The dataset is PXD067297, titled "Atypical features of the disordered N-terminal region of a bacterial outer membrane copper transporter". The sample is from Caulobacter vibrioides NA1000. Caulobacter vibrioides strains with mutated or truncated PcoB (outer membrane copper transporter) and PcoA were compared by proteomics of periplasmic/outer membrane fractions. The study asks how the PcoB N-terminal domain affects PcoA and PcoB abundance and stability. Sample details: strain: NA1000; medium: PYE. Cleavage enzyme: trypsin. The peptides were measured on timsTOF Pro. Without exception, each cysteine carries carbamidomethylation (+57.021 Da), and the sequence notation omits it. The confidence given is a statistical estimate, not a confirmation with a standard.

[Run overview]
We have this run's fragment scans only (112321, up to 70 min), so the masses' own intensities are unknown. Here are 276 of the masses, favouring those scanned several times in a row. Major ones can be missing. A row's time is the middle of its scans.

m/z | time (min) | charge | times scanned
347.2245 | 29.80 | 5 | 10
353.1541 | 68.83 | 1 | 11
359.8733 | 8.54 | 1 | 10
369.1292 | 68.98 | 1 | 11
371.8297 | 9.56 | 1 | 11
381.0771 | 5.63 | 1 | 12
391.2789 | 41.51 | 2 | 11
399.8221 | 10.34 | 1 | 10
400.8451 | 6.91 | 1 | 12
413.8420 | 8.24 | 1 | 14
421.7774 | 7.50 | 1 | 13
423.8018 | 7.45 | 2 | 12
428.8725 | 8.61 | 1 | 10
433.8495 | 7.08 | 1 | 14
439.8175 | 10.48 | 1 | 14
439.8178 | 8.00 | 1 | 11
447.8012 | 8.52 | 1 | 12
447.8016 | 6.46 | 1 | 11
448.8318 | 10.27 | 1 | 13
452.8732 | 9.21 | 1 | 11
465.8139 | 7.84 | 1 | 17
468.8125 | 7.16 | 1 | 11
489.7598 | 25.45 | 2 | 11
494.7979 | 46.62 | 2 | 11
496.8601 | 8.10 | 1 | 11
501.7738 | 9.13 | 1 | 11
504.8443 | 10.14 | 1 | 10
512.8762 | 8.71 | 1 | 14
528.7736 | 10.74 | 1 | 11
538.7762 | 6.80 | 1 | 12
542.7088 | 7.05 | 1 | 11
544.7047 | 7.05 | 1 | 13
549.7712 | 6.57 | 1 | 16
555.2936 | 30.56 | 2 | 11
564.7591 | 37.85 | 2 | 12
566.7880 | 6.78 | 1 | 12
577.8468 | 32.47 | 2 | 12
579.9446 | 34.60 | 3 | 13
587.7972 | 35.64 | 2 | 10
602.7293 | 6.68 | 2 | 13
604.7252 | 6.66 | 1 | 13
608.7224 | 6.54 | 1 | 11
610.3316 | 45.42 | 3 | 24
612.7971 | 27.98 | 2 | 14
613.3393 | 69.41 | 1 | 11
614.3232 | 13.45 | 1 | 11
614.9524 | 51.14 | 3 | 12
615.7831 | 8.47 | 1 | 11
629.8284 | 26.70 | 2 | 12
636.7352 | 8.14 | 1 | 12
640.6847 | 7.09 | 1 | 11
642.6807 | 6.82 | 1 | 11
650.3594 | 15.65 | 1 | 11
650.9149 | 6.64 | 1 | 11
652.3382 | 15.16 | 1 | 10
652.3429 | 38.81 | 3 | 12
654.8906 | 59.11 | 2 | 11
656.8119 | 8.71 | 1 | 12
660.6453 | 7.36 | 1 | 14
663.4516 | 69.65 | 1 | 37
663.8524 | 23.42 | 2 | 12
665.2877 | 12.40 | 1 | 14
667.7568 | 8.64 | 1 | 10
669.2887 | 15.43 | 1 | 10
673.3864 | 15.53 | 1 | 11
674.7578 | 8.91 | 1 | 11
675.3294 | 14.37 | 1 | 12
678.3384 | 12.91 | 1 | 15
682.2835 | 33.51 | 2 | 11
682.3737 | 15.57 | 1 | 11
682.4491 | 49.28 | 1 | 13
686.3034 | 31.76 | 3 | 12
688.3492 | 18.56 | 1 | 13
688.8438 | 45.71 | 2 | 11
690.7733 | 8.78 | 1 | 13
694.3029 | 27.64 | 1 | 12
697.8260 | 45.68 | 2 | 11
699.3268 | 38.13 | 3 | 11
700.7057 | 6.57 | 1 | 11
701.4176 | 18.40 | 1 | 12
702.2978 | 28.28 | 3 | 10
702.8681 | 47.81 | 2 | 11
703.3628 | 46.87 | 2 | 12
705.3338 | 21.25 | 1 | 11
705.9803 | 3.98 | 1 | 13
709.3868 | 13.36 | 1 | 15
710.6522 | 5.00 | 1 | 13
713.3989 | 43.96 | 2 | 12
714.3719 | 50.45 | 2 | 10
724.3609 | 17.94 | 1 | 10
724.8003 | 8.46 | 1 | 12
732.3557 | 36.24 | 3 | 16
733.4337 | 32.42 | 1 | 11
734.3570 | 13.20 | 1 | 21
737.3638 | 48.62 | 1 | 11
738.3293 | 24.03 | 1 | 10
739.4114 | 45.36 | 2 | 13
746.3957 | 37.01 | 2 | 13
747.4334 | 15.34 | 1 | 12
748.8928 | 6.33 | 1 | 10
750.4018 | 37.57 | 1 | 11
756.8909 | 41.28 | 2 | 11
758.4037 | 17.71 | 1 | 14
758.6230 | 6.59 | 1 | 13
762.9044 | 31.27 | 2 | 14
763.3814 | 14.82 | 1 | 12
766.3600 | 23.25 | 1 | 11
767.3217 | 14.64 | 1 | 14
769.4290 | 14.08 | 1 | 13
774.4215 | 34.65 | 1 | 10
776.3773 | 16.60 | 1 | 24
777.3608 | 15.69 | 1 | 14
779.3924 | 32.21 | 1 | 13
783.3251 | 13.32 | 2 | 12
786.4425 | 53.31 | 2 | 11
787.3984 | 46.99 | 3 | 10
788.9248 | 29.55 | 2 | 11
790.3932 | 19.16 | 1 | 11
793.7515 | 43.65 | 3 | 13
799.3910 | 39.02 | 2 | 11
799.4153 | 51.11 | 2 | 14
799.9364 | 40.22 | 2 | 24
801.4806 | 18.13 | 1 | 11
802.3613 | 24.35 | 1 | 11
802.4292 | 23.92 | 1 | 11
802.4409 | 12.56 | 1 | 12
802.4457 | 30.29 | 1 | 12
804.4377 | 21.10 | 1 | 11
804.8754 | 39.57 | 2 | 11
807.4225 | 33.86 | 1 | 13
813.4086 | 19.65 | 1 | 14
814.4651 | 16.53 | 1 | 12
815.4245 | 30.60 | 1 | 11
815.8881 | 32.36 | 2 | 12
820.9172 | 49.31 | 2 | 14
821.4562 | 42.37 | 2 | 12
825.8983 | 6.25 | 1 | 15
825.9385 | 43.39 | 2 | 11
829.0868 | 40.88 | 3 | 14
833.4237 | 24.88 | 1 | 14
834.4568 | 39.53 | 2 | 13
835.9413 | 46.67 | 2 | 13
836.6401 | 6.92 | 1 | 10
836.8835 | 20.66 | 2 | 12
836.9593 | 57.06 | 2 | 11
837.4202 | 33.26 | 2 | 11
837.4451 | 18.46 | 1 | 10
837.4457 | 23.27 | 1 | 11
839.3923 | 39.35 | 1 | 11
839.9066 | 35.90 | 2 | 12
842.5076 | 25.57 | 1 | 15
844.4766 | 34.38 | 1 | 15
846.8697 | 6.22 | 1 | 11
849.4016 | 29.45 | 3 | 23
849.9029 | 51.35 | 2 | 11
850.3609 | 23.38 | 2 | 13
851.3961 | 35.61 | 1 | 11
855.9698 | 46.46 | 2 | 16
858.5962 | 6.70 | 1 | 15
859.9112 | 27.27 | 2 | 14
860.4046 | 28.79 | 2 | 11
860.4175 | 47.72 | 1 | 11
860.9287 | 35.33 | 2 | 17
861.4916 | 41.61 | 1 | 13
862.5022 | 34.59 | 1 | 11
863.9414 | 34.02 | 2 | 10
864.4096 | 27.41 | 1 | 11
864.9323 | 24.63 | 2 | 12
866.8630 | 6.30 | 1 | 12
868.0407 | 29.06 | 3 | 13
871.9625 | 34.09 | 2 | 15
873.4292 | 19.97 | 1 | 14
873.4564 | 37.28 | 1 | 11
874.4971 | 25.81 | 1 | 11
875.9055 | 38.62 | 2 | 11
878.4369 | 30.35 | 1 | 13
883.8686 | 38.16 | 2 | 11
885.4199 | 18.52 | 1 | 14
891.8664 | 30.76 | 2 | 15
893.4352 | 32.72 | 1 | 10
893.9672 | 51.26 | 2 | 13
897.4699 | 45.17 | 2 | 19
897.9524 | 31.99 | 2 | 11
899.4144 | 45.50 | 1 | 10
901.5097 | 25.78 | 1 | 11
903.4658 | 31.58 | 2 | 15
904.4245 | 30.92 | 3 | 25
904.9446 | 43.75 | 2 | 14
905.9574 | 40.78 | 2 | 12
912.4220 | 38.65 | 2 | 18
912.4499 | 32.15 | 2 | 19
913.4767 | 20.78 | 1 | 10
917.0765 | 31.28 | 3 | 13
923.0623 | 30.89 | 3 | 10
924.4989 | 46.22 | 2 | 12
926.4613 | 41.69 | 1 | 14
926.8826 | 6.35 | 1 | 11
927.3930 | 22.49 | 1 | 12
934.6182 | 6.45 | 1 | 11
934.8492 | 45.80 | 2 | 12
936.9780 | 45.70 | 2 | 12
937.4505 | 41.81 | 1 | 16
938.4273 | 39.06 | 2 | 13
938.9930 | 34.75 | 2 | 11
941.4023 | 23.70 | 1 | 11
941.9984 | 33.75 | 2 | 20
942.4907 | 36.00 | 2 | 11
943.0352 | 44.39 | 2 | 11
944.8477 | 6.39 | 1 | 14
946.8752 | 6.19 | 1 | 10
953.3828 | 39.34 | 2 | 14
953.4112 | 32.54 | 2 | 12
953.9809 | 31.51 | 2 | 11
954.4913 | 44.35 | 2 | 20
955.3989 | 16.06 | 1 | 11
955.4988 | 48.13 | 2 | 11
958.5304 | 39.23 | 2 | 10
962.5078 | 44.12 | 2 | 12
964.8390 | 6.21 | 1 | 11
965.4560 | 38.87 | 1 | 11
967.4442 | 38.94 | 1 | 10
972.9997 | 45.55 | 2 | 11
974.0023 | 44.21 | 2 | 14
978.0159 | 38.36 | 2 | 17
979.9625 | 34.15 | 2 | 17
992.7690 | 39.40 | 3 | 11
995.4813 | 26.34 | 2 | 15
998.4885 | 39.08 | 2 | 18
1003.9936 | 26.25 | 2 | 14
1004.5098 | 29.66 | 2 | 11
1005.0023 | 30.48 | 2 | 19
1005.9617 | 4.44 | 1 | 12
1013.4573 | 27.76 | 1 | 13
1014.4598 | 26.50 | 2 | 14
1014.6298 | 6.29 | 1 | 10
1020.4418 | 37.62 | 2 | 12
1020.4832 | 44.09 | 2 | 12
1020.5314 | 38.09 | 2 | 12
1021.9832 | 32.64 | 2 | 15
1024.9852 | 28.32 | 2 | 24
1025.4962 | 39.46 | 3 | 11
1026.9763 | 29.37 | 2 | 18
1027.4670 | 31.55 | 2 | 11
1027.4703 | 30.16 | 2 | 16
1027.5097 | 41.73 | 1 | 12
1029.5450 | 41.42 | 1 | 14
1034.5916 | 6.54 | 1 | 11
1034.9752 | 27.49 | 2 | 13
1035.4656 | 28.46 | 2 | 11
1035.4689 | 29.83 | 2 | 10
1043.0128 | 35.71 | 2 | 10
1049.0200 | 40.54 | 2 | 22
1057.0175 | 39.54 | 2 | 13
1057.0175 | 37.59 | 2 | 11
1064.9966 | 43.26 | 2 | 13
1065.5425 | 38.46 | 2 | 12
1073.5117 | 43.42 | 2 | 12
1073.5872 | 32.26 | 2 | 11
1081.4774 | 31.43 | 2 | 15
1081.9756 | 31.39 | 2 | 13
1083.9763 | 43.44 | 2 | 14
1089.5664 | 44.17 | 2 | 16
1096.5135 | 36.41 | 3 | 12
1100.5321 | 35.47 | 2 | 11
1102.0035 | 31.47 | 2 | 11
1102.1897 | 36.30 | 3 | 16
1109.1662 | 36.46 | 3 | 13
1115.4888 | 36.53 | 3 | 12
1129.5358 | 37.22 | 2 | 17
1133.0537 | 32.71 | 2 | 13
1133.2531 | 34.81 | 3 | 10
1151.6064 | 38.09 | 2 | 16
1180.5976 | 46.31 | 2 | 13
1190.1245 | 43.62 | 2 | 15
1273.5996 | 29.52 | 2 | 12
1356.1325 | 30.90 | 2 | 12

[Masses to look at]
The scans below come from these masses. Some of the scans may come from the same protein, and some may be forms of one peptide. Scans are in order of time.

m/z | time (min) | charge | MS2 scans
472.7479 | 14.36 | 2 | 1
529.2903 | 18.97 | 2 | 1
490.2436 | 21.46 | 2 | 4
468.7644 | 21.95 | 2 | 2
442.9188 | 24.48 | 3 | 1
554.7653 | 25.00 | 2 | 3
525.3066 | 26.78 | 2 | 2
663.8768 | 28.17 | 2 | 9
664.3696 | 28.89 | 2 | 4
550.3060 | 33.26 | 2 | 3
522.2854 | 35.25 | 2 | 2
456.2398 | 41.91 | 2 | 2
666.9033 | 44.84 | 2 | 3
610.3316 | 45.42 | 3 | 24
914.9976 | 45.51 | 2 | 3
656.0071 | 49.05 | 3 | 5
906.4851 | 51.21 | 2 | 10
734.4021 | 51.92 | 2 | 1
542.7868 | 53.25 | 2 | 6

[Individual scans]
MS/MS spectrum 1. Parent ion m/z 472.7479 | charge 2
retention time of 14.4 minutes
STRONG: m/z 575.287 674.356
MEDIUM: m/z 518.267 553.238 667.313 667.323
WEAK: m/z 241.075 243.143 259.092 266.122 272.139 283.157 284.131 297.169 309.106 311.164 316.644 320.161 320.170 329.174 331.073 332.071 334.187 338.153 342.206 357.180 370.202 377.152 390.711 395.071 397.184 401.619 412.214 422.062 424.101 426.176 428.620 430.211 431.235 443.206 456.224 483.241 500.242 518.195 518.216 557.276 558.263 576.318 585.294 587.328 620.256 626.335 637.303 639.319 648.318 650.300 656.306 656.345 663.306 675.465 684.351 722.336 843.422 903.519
Best candidate: GGGVVGSNAAR
Posterior probability: 0.90
Interpreted peaks:
y4 431.235
y5 518.267
y6-18 557.276
y6-17 558.263
y6 575.287
y7-18 656.345
y7 674.356

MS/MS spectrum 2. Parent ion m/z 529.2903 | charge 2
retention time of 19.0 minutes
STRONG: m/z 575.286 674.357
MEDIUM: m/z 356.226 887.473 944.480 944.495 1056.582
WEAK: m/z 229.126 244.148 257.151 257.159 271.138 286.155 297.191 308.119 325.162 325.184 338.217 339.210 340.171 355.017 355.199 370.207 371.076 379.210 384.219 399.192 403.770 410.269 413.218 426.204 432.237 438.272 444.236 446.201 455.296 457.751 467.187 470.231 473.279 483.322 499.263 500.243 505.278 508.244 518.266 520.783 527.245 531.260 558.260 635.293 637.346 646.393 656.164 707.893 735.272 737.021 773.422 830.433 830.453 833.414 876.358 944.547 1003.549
Relative to scan 1, the neutral mass is about 113.08 Da heavier. Recurring here: scan 1's y5, y6 and y7.
Best candidate: LGGGVVGSNAAR
Posterior probability: 0.99
Interpreted peaks:
y2-17 229.126
internal GGGV 271.138
a5 356.226
b5 384.219
y10^2 444.236
y5 518.266
p-17^2 520.783
y6-17 558.260
y6 575.286
y7 674.357
y8 773.422
y9 830.453
y10 887.473
y11 944.495

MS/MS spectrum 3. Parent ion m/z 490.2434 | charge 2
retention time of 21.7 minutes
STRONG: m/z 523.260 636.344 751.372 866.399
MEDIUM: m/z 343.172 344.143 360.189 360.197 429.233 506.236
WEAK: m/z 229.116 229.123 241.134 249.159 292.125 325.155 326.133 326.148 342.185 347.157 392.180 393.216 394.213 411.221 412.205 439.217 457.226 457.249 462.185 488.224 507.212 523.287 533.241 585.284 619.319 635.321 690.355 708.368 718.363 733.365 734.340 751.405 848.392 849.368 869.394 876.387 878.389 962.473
Best candidate: LDDLYQGR
Posterior probability: 0.99
Interpreted peaks:
b2 229.116
internal YQ 292.125
b3-18 326.133
y3-18 342.185
y3-17 343.172
b3 344.143
y3 360.197
internal DLY 392.180
a4 429.233
b4-18 439.217
b4 457.226
y4-17 506.236
y4 523.260
y5-17 619.319
y5 636.344
y6-18 733.365
y6-17 734.340
y6 751.372
y7-18 848.392
y7-17 849.368
y7 866.399

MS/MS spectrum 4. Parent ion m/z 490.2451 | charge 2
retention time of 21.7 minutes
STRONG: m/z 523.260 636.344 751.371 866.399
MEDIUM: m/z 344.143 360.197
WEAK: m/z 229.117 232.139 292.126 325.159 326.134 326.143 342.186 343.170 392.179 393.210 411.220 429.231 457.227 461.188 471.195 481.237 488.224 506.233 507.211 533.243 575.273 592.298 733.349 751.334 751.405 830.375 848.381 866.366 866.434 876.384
Same precursor as scan 3 and at about the same time. Shared peaks include scan 3's b2, b3, b4, y3, y4, y5, y6 and y7.
Best candidate: LDDLYQGR
Posterior probability: 0.99
Interpreted peaks:
b2 229.117
y2 232.139
internal YQ 292.126
b3-18 326.134
y3-18 342.186
y3-17 343.170
b3 344.143
y3 360.197
internal DLY 392.179
a4 429.231
b4 457.227
p-18^2 481.237
y4-17 506.233
y4 523.260
y5 636.344
y6 751.371
y7-18 848.381
y7 866.399

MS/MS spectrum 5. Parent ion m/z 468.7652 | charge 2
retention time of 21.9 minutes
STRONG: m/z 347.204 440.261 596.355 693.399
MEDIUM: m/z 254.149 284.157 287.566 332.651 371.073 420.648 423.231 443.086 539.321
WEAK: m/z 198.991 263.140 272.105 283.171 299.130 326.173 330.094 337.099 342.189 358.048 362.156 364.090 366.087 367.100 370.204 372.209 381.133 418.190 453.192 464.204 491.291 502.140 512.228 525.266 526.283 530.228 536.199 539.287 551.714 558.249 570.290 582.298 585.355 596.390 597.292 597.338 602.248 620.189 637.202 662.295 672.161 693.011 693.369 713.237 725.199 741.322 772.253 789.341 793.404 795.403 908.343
Best candidate: SGVPGVPPAR
Posterior probability: 0.90
Interpreted peaks:
internal GVP 254.149
y7^2 347.204
y4-17 423.231
y4 440.261
y5 539.321
y6 596.355
y7 693.399

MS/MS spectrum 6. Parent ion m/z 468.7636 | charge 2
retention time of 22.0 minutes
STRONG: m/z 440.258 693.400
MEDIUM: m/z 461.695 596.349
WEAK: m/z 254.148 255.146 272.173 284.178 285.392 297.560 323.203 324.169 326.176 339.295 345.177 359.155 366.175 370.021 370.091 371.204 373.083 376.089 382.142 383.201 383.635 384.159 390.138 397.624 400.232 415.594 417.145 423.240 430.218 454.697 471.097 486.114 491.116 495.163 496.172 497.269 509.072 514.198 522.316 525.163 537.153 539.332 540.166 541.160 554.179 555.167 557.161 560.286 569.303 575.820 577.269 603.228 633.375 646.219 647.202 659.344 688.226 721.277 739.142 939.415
Same precursor as scan 5 and at about the same time. The peaks in common include that scan's y4, y5, y6 and y7.
Best candidate: SGVPGVPPAR
Posterior probability: 0.70
Other candidates: anything else (confidence 0.30)
Interpreted peaks:
internal GVP 254.148
y4 440.258
b6 497.269
y5 539.332
y6 596.349
y7 693.400

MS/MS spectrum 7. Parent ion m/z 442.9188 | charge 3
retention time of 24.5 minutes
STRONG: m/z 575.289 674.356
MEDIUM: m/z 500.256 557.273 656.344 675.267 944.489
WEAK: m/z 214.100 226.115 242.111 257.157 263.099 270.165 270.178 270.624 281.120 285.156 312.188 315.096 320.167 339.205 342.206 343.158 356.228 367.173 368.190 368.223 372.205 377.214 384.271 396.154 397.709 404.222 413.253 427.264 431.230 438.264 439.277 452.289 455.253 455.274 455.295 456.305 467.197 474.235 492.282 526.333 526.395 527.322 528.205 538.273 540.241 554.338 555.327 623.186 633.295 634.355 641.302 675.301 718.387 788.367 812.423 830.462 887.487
Relative to scan 2, the neutral mass is about 269.17 Da heavier. The peaks in common include that scan's y6, y7, y9, y10 and y11.
Best candidate: VAVLGGGVVGSNAAR
Posterior probability: 0.99
Interpreted peaks:
b3 270.178
internal LGGG 285.156
y4 431.230
y5-18 500.256
a7 526.333
b7 554.338
y6-18 557.273
y6 575.289
y7-18 656.344
y7 674.356
y9-18 812.423
y9 830.462
y10 887.487
y11 944.489

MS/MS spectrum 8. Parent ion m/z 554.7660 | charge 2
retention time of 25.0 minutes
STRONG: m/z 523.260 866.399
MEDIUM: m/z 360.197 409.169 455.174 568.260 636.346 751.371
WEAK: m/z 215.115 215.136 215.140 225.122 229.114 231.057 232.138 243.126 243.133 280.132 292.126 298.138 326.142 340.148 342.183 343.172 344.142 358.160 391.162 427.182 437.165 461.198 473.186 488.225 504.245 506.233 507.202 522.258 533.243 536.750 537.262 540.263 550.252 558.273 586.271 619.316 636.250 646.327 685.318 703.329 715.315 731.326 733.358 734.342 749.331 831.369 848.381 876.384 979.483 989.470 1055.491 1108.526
Against scan 4, the neutral mass is about 129.04 Da heavier. Recurring here: scan 4's y2, y3, y4, y5, y6 and y7. Shifted by that mass: that scan's b2 to 358.160 (b3 here), b3 to 473.186 (b4 here), b4 to 586.271 (b5 here).
Best candidate: ELDDLYQGR
Posterior probability: 0.99
Interpreted peaks:
y2-17 215.115
a2 215.140
b2-18 225.122
y2 232.138
b2 243.133
internal YQ 292.126
b3-18 340.148
y3-17 343.172
internal LDD 344.142
b3 358.160
y3 360.197
b4-18 455.174
b4 473.186
y4-17 506.233
y4 523.260
a5 558.273
b5-18 568.260
b5 586.271
y5-17 619.316
y5 636.346
b6-18 731.326
y6-18 733.358
y6-17 734.342
b6 749.331
y6 751.371
y7-18 848.381
y7 866.399
y8 979.483
p 1108.526

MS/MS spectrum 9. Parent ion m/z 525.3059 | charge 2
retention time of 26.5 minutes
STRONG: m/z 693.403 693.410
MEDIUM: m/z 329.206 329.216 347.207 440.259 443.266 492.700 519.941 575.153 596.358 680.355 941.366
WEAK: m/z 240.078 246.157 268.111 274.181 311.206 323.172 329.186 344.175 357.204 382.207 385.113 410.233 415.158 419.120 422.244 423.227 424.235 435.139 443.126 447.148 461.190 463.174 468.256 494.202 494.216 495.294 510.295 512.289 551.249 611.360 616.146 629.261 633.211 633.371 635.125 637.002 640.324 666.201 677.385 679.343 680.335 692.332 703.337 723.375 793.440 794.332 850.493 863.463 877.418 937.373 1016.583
Relative to scan 5, the neutral mass is about 113.08 Da heavier. Recurring here: scan 5's y4, y6, y7 and y7^2.
Best candidate: LSGVPGVPPAR
Posterior probability: 0.60
Other candidates: anything else (confidence 0.40)
Interpreted peaks:
y2 246.157
y7^2 347.207
y4-17 423.227
y4 440.259
y6 596.358
y7 693.403

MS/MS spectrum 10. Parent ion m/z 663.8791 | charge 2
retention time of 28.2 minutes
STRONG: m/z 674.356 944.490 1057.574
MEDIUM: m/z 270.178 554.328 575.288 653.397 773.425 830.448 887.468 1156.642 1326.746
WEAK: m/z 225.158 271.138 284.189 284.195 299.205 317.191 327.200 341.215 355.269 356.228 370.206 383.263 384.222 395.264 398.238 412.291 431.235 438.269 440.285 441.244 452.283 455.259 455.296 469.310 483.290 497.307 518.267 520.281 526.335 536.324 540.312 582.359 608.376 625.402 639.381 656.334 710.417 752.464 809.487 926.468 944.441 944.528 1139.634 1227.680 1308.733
Same neutral mass as scan 7, in a different charge state, but 4 min later. The peaks in common include scan 7's b3, b7, y4, y6, y7, y9, y10 and y11.
Best candidate: VAVLGGGVVGSNAAR
Posterior probability: 0.99
Interpreted peaks:
b3 270.178
internal GGGV 271.138
internal AVL 284.195
y3 317.191
internal VLGG 327.200
internal AVLG 341.215
a4 355.269
b4 383.263
a5 412.291
y4 431.235
b5 440.285
a6 469.310
b6 497.307
y5 518.267
y12-18^2 520.281
a7 526.335
b7-18 536.324
b7 554.328
y6 575.288
a8 625.402
b8 653.397
y7 674.356
b9 752.464
y8 773.425
b10 809.487
y9 830.448
y10 887.468
y11 944.490
y12 1057.574
y13 1156.642
y14 1227.680
p 1326.746

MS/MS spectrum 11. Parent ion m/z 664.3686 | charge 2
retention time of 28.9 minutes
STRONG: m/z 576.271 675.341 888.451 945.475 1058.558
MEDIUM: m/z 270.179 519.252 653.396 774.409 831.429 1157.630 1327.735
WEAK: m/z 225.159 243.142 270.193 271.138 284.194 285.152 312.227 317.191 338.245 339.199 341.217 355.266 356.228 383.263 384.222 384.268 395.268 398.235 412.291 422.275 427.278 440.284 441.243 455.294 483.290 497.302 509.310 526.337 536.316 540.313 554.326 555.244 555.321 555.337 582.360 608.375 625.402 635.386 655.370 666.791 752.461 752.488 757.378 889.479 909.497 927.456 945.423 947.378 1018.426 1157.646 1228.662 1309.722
Compared with scan 10, this peptide measures about 0.98 Da heavier. The peaks in common include scan 10's b3, b4, b5, b6, b7, b8, b9 and y3. Moved by the same mass: scan 10's y5 to 519.252, y6 to 576.271, y7 to 675.341, y8 to 774.409, y9 to 831.429.
Best candidate: VAVLGGGVVGSN[Deamidated]AAR
Posterior probability: 0.95
Interpreted peaks:
b3 270.179
internal GGGV 271.138
internal AVL 284.194
internal LGGG 285.152
y3 317.191
internal AVLG 341.217
b4 383.263
a5 412.291
b5-18 422.275
b5 440.284
b6 497.302
y5 519.252
a7 526.337
b7-18 536.316
b7 554.326
y6 576.271
a8 625.402
b8-18 635.386
b8 653.396
p-18^2 655.370
y7 675.341
b9 752.461
y8-17 757.378
y8 774.409
y9 831.429
y10 888.451
y11-18 927.456
y11 945.475
y12 1058.558
y13 1157.630
y14 1228.662
p 1327.735

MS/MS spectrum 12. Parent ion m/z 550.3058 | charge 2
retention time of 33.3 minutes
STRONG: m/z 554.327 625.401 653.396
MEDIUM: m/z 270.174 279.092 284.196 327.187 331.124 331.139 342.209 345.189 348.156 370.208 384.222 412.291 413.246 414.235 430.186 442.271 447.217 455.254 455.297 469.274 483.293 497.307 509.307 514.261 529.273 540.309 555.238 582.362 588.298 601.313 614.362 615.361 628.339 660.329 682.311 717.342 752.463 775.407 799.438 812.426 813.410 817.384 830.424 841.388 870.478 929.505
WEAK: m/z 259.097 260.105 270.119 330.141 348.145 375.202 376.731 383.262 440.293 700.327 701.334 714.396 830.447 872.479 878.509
Compared with scan 7, this peptide measures about 227.14 Da lighter. The peaks in common include scan 7's b7. Shifted by that mass: that scan's y6 to 348.156 (y4 here), y7 to 447.217 (y5 here), y11 to 717.342 (y9 here).
Best candidate: VAVLGGGVVGSNA
Posterior probability: 0.99
Interpreted peaks:
internal AVL 284.196
y4-18 330.141
y4-17 331.124
y4 348.156
b4 383.262
a5 412.291
y5-17 430.186
b5 440.293
y5 447.217
b6 497.307
b7 554.327
a8 625.401
b8 653.396
y8 660.329
y9-17 700.327
y9 717.342
b9 752.463
y10-18 812.426
y10-17 813.410
y10 830.447
b11-18 878.509
y11 929.505

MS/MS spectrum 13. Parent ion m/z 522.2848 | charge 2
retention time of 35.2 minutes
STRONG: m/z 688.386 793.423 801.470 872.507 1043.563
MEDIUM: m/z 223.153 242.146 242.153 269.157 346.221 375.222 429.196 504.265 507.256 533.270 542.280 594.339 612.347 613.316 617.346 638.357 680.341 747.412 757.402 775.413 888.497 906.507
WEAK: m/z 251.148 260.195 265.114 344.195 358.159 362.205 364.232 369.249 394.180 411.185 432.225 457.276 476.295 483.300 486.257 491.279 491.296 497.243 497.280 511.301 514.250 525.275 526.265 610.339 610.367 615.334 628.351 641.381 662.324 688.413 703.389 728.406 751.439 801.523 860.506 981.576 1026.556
Best candidate: HILFTYLH
Posterior probability: 0.99
Interpreted peaks:
a2 223.153
b2 251.148
y2 269.157
internal LFT-18 344.195
b3-18 346.221
internal LFT 362.205
b3 364.232
y3 432.225
b4 511.301
y4 533.270
b5-18 594.339
b5 612.347
y5-18 662.324
y5 680.341
a6 747.412
b6-18 757.402
b6 775.413
y6 793.423
a7 860.506
b7 888.497
y7 906.507
p 1043.563

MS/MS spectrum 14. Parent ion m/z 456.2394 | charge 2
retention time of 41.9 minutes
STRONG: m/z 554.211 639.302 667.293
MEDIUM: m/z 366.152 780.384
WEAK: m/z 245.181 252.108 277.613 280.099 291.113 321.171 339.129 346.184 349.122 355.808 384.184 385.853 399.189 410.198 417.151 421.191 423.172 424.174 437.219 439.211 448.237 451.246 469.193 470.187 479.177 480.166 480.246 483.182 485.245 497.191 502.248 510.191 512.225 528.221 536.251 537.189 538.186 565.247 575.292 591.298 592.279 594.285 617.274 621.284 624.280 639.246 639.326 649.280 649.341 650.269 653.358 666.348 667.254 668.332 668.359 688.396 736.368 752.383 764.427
Best candidate: HNGGMGLLL
Posterior probability: 0.99
Interpreted peaks:
y2 245.181
b2 252.108
b6^2 277.613
b4-17 349.122
b4 366.152
a5 469.193
b5-18 479.177
b5-17 480.166
b5 497.191
b6-17 537.189
b6 554.211
a7 639.302
b7-18 649.280
b7-17 650.269
b7 667.293
a8 752.383
b8 780.384

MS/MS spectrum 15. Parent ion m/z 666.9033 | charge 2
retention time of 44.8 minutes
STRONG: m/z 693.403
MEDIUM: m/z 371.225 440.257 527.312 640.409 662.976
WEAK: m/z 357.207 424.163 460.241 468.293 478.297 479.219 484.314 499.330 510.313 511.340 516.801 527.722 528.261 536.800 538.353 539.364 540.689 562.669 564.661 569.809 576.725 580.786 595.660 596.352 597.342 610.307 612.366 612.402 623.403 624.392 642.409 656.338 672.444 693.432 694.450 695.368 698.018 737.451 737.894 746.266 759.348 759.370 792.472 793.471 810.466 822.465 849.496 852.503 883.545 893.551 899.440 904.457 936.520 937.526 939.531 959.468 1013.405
Against scan 5, the neutral mass is about 396.28 Da heavier. The peaks in common include that scan's y4, y6 and y7.
Best candidate: GLLLSGVPGVPPAR
Posterior probability: 0.80
Other candidates: anything else (confidence 0.20)
Interpreted peaks:
y4 440.257
b5 484.314
y11-17^2 516.801
y6 596.352
b7 640.409
y7 693.403
b8 737.451
y8 792.472
y9 849.496
b10 893.551
y10 936.520

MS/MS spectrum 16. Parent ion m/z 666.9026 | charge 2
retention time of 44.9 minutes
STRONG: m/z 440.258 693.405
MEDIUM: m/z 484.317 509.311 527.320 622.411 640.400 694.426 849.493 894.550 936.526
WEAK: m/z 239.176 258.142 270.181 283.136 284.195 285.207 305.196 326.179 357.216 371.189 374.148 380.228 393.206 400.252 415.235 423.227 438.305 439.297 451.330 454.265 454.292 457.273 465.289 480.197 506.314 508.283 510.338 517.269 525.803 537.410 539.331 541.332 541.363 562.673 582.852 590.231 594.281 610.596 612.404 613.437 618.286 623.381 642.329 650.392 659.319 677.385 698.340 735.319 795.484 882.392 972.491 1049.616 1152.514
Compared with scan 5, this peptide measures about 396.27 Da heavier. Recurring here: that scan's y4, y5 and y7.
Best candidate: GLLLSGVPGVPPAR
Posterior probability: 0.99
Interpreted peaks:
internal LSG 258.142
b3 284.195
y3-17 326.179
internal LSGV 357.216
y4-17 423.227
y4 440.258
b5 484.317
y5 539.331
b6 541.332
a7 612.404
b7 640.400
y7 693.405
y9 849.493
y10 936.526
y11 1049.616

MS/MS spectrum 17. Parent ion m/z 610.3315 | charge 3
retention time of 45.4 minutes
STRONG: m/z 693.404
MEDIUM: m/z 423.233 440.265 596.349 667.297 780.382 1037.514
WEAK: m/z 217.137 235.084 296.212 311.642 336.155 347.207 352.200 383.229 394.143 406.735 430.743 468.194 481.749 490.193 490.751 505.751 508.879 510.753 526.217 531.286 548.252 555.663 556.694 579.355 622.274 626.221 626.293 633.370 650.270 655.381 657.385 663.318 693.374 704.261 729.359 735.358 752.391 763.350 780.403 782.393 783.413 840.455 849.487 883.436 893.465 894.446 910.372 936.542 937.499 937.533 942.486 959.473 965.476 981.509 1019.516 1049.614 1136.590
Compared with scan 16, this peptide measures about 496.18 Da heavier. The peaks in common include scan 16's y4, y7, y9, y10 and y11. Moved by the same mass: scan 16's b3 to 780.382 (b8 here), b6 to 1037.514 (b11 here), b7 to 1136.590 (b12 here).
Best candidate: HNGGMGLLLSGVPGVPPAR
Posterior probability: 0.90
Interpreted peaks:
b2-17 235.084
y7^2 347.207
y4-17 423.233
y4 440.265
b10-18^2 481.749
b10^2 490.751
b11-17^2 510.753
y6 596.349
b7-17 650.270
b7 667.297
y7 693.404
a8 752.391
b8-17 763.350
b8 780.382
b17-18^2 783.413
y9 849.487
b9 893.465
y10 936.542
b11-18 1019.516
b11 1037.514
y11 1049.614
b12 1136.590

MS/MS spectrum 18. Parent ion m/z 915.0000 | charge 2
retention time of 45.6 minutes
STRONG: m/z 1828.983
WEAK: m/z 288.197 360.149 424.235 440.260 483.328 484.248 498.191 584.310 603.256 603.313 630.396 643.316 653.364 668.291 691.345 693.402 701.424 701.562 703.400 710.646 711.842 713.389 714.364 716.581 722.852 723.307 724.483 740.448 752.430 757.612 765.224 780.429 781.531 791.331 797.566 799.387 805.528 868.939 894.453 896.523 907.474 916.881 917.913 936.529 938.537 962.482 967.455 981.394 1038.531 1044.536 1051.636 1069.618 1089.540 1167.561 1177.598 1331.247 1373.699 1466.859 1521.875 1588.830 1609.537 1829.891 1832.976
The same neutral mass as scan 17, in a different charge state and at about the same time. Shared peaks include scan 17's y4, y7 and y10.
Best candidate: HNGGMGLLLSGVPGVPPAR
Posterior probability: 0.60
Other candidates: anything else (confidence 0.40)
Interpreted peaks:
y4 440.260
y7 693.402
y16-17^2 752.430
y17-18^2 780.429
y10 936.529
b10-18 962.482
p 1828.983

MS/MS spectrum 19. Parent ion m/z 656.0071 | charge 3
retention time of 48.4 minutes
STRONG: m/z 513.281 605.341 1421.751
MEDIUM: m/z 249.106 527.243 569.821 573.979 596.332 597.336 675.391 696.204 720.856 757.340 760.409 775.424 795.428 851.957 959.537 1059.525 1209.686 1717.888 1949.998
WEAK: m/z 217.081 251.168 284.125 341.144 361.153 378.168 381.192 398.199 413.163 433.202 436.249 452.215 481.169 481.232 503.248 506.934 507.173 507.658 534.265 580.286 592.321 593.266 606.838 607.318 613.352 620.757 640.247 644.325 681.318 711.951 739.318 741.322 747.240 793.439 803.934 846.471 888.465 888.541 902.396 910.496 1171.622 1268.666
Best candidate: HILFTYLHLAPDPAQTE
Posterior probability: 0.90
Interpreted peaks:
y2 249.106
internal APD 284.125
b8^2 513.281
y5-18 527.243
b9^2 569.821
b10-18^2 596.332
b10^2 605.341
y7-18 739.318
y7 757.340
b6 775.424
b14^2 795.428
b10 1209.686
b12 1421.751
b15 1717.888

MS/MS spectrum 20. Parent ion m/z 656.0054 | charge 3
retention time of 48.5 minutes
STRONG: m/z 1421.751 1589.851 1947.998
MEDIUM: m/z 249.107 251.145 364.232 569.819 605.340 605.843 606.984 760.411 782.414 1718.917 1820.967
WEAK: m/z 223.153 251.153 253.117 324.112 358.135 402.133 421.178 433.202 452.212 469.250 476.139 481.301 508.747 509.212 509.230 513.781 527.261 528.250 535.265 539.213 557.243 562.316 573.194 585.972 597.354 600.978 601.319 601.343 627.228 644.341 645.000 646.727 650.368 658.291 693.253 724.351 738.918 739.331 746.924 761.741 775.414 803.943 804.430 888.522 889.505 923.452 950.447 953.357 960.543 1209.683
Same precursor as scan 19 and at about the same time. Shared peaks include scan 19's b6, b9^2, b10, b10^2, b12 and y2.
Best candidate: HILFTYLHLAPDPAQTE
Posterior probability: 0.99
Interpreted peaks:
a2 223.153
y2 249.107
b2 251.153
b3 364.232
internal PDPAQ 509.230
b9^2 569.819
b10^2 605.340
y7-18 739.331
b6 775.414
y9-18 923.452
b10 1209.683
b12 1421.751
b14 1589.851

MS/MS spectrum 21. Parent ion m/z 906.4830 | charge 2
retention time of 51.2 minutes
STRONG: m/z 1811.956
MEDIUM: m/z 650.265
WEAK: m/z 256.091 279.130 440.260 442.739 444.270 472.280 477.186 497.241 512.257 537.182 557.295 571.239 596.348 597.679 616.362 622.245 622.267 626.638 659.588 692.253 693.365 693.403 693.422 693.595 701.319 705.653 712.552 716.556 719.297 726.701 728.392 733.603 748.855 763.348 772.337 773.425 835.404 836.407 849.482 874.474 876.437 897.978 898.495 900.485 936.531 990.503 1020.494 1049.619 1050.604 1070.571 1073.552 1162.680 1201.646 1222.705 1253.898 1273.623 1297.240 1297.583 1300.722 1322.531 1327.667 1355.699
Against scan 17, the neutral mass is about 17.02 Da lighter. Recurring here: scan 17's y4, y6, y7, y9, y10 and y11. Moved by the same mass: that scan's b7 to 650.265, b8 to 763.348, b9 to 876.437, b11 to 1020.494.
Best candidate: HN[Ammonia-loss]GGMGLLLSGVPGVPPAR
Posterior probability: 0.65
Other candidates: anything else (confidence 0.35)
Interpreted peaks:
y4 440.260
b6 537.182
y6 596.348
b7 650.265
y7 693.403
b8 763.348
y9 849.482
b9 876.437
p-17^2 897.978
y10 936.531
b11 1020.494
y11 1049.619
y12 1162.680
b14 1273.623
b15-17 1355.699
p 1811.956

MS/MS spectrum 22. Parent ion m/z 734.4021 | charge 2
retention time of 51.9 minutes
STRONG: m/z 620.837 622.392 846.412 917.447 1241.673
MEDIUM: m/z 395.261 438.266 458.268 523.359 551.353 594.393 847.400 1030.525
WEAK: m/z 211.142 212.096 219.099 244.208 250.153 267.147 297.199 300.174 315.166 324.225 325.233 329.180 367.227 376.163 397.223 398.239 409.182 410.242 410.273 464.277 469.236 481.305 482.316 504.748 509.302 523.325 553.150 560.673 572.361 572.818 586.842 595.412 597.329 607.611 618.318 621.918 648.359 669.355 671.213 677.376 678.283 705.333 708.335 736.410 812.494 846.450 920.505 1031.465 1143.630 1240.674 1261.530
Best candidate: GGLPLLAPMSEVAGR
Posterior probability: 0.99
Interpreted peaks:
internal LP 211.142
internal LPL 324.225
internal PLLA 395.261
a5 410.273
b5 438.266
a6 523.359
b6 551.353
a7 594.393
y6 618.318
y12^2 620.837
b7 622.392
y13^2 677.376
y8 846.412
y9 917.447
y10 1030.525
y11 1143.630
y12 1240.674

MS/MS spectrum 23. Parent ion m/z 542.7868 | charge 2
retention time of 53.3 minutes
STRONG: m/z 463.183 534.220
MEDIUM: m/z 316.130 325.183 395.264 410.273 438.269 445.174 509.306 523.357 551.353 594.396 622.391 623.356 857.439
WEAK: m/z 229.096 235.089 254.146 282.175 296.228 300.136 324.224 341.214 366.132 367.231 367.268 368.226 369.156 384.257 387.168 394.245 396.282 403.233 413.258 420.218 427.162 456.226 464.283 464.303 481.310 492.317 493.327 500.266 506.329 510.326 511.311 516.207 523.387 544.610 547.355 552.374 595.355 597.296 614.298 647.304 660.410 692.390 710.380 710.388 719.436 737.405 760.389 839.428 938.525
Compared with scan 22, this peptide measures about 383.23 Da lighter. Recurring here: that scan's b5, b6 and b7. Moved by the same mass: scan 22's y6 to 235.089 (y2 here), y8 to 463.183 (y4 here), y9 to 534.220 (y5 here), y10 to 647.304 (y6 here), y11 to 760.389 (y7 here).
Best candidate: GGLPLLAPMSE
Posterior probability: 0.99
Interpreted peaks:
y2 235.089
internal APM 300.136
internal PMS 316.130
internal LPL 324.224
b4 325.183
y3 366.132
internal APMS 387.168
internal PLLA 395.264
a5 410.273
b5 438.269
y4-18 445.174
y4 463.183
internal PLLAP 492.317
y5-18 516.207
a6 523.357
y5 534.220
b6 551.353
a7 594.396
b7 622.391
internal PLLAPM 623.356
y6 647.304
b8 719.436
y7 760.389
y8-18 839.428
y8 857.439

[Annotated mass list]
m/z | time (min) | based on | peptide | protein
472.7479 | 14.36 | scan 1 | GGGVVGSNAAR | Alanine dehydrogenase (A0A0H3CC84)
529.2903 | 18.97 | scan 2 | LGGGVVGSNAAR | Alanine dehydrogenase (A0A0H3CC84)
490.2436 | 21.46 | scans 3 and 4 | LDDLYQGR | Alanine dehydrogenase (A0A0H3CC84)
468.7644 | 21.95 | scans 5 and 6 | SGVPGVPPAR | Alanine dehydrogenase (A0A0H3CC84)
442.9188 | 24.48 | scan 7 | VAVLGGGVVGSNAAR | Alanine dehydrogenase (A0A0H3CC84)
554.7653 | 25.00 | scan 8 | ELDDLYQGR | Alanine dehydrogenase (A0A0H3CC84)
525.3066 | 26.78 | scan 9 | LSGVPGVPPAR (uncertain) | Alanine dehydrogenase (A0A0H3CC84), if the peptide is right
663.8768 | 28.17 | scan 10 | VAVLGGGVVGSNAAR | Alanine dehydrogenase (A0A0H3CC84)
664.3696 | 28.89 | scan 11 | VAVLGGGVVGSN[Deamidated]AAR | Alanine dehydrogenase (A0A0H3CC84)
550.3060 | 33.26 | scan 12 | VAVLGGGVVGSNA | Alanine dehydrogenase (A0A0H3CC84)
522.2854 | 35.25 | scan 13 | HILFTYLH | Alanine dehydrogenase (A0A0H3CC84)
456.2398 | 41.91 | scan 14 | HNGGMGLLL | Alanine dehydrogenase (A0A0H3CC84)
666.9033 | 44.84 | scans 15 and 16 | GLLLSGVPGVPPAR | Alanine dehydrogenase (A0A0H3CC84)
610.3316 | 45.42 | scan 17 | HNGGMGLLLSGVPGVPPAR | Alanine dehydrogenase (A0A0H3CC84)
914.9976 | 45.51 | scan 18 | HNGGMGLLLSGVPGVPPAR (uncertain) | Alanine dehydrogenase (A0A0H3CC84), if the peptide is right
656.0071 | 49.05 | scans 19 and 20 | HILFTYLHLAPDPAQTE | Alanine dehydrogenase (A0A0H3CC84)
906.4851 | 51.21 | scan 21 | HN[Ammonia-loss]GGMGLLLSGVPGVPPAR (uncertain) | Alanine dehydrogenase (A0A0H3CC84), if the peptide is right
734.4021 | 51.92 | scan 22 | GGLPLLAPMSEVAGR | Alanine dehydrogenase (A0A0H3CC84)
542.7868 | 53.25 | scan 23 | GGLPLLAPMSE | Alanine dehydrogenase (A0A0H3CC84)

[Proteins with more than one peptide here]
- Scans 1, 2, 3, 4, 5, 7, 8, 10, 11, 12, 13, 14, 16, 17, 19, 20, 22 and 23: 14 peptides of Alanine dehydrogenase (CCNA_03689, A0A0H3CC84). These scans cover residues 89-105, 125-139, 152-185 and 206-214 of its 370 residues. Scans 6, 9, 15, 18 and 21 may belong here too.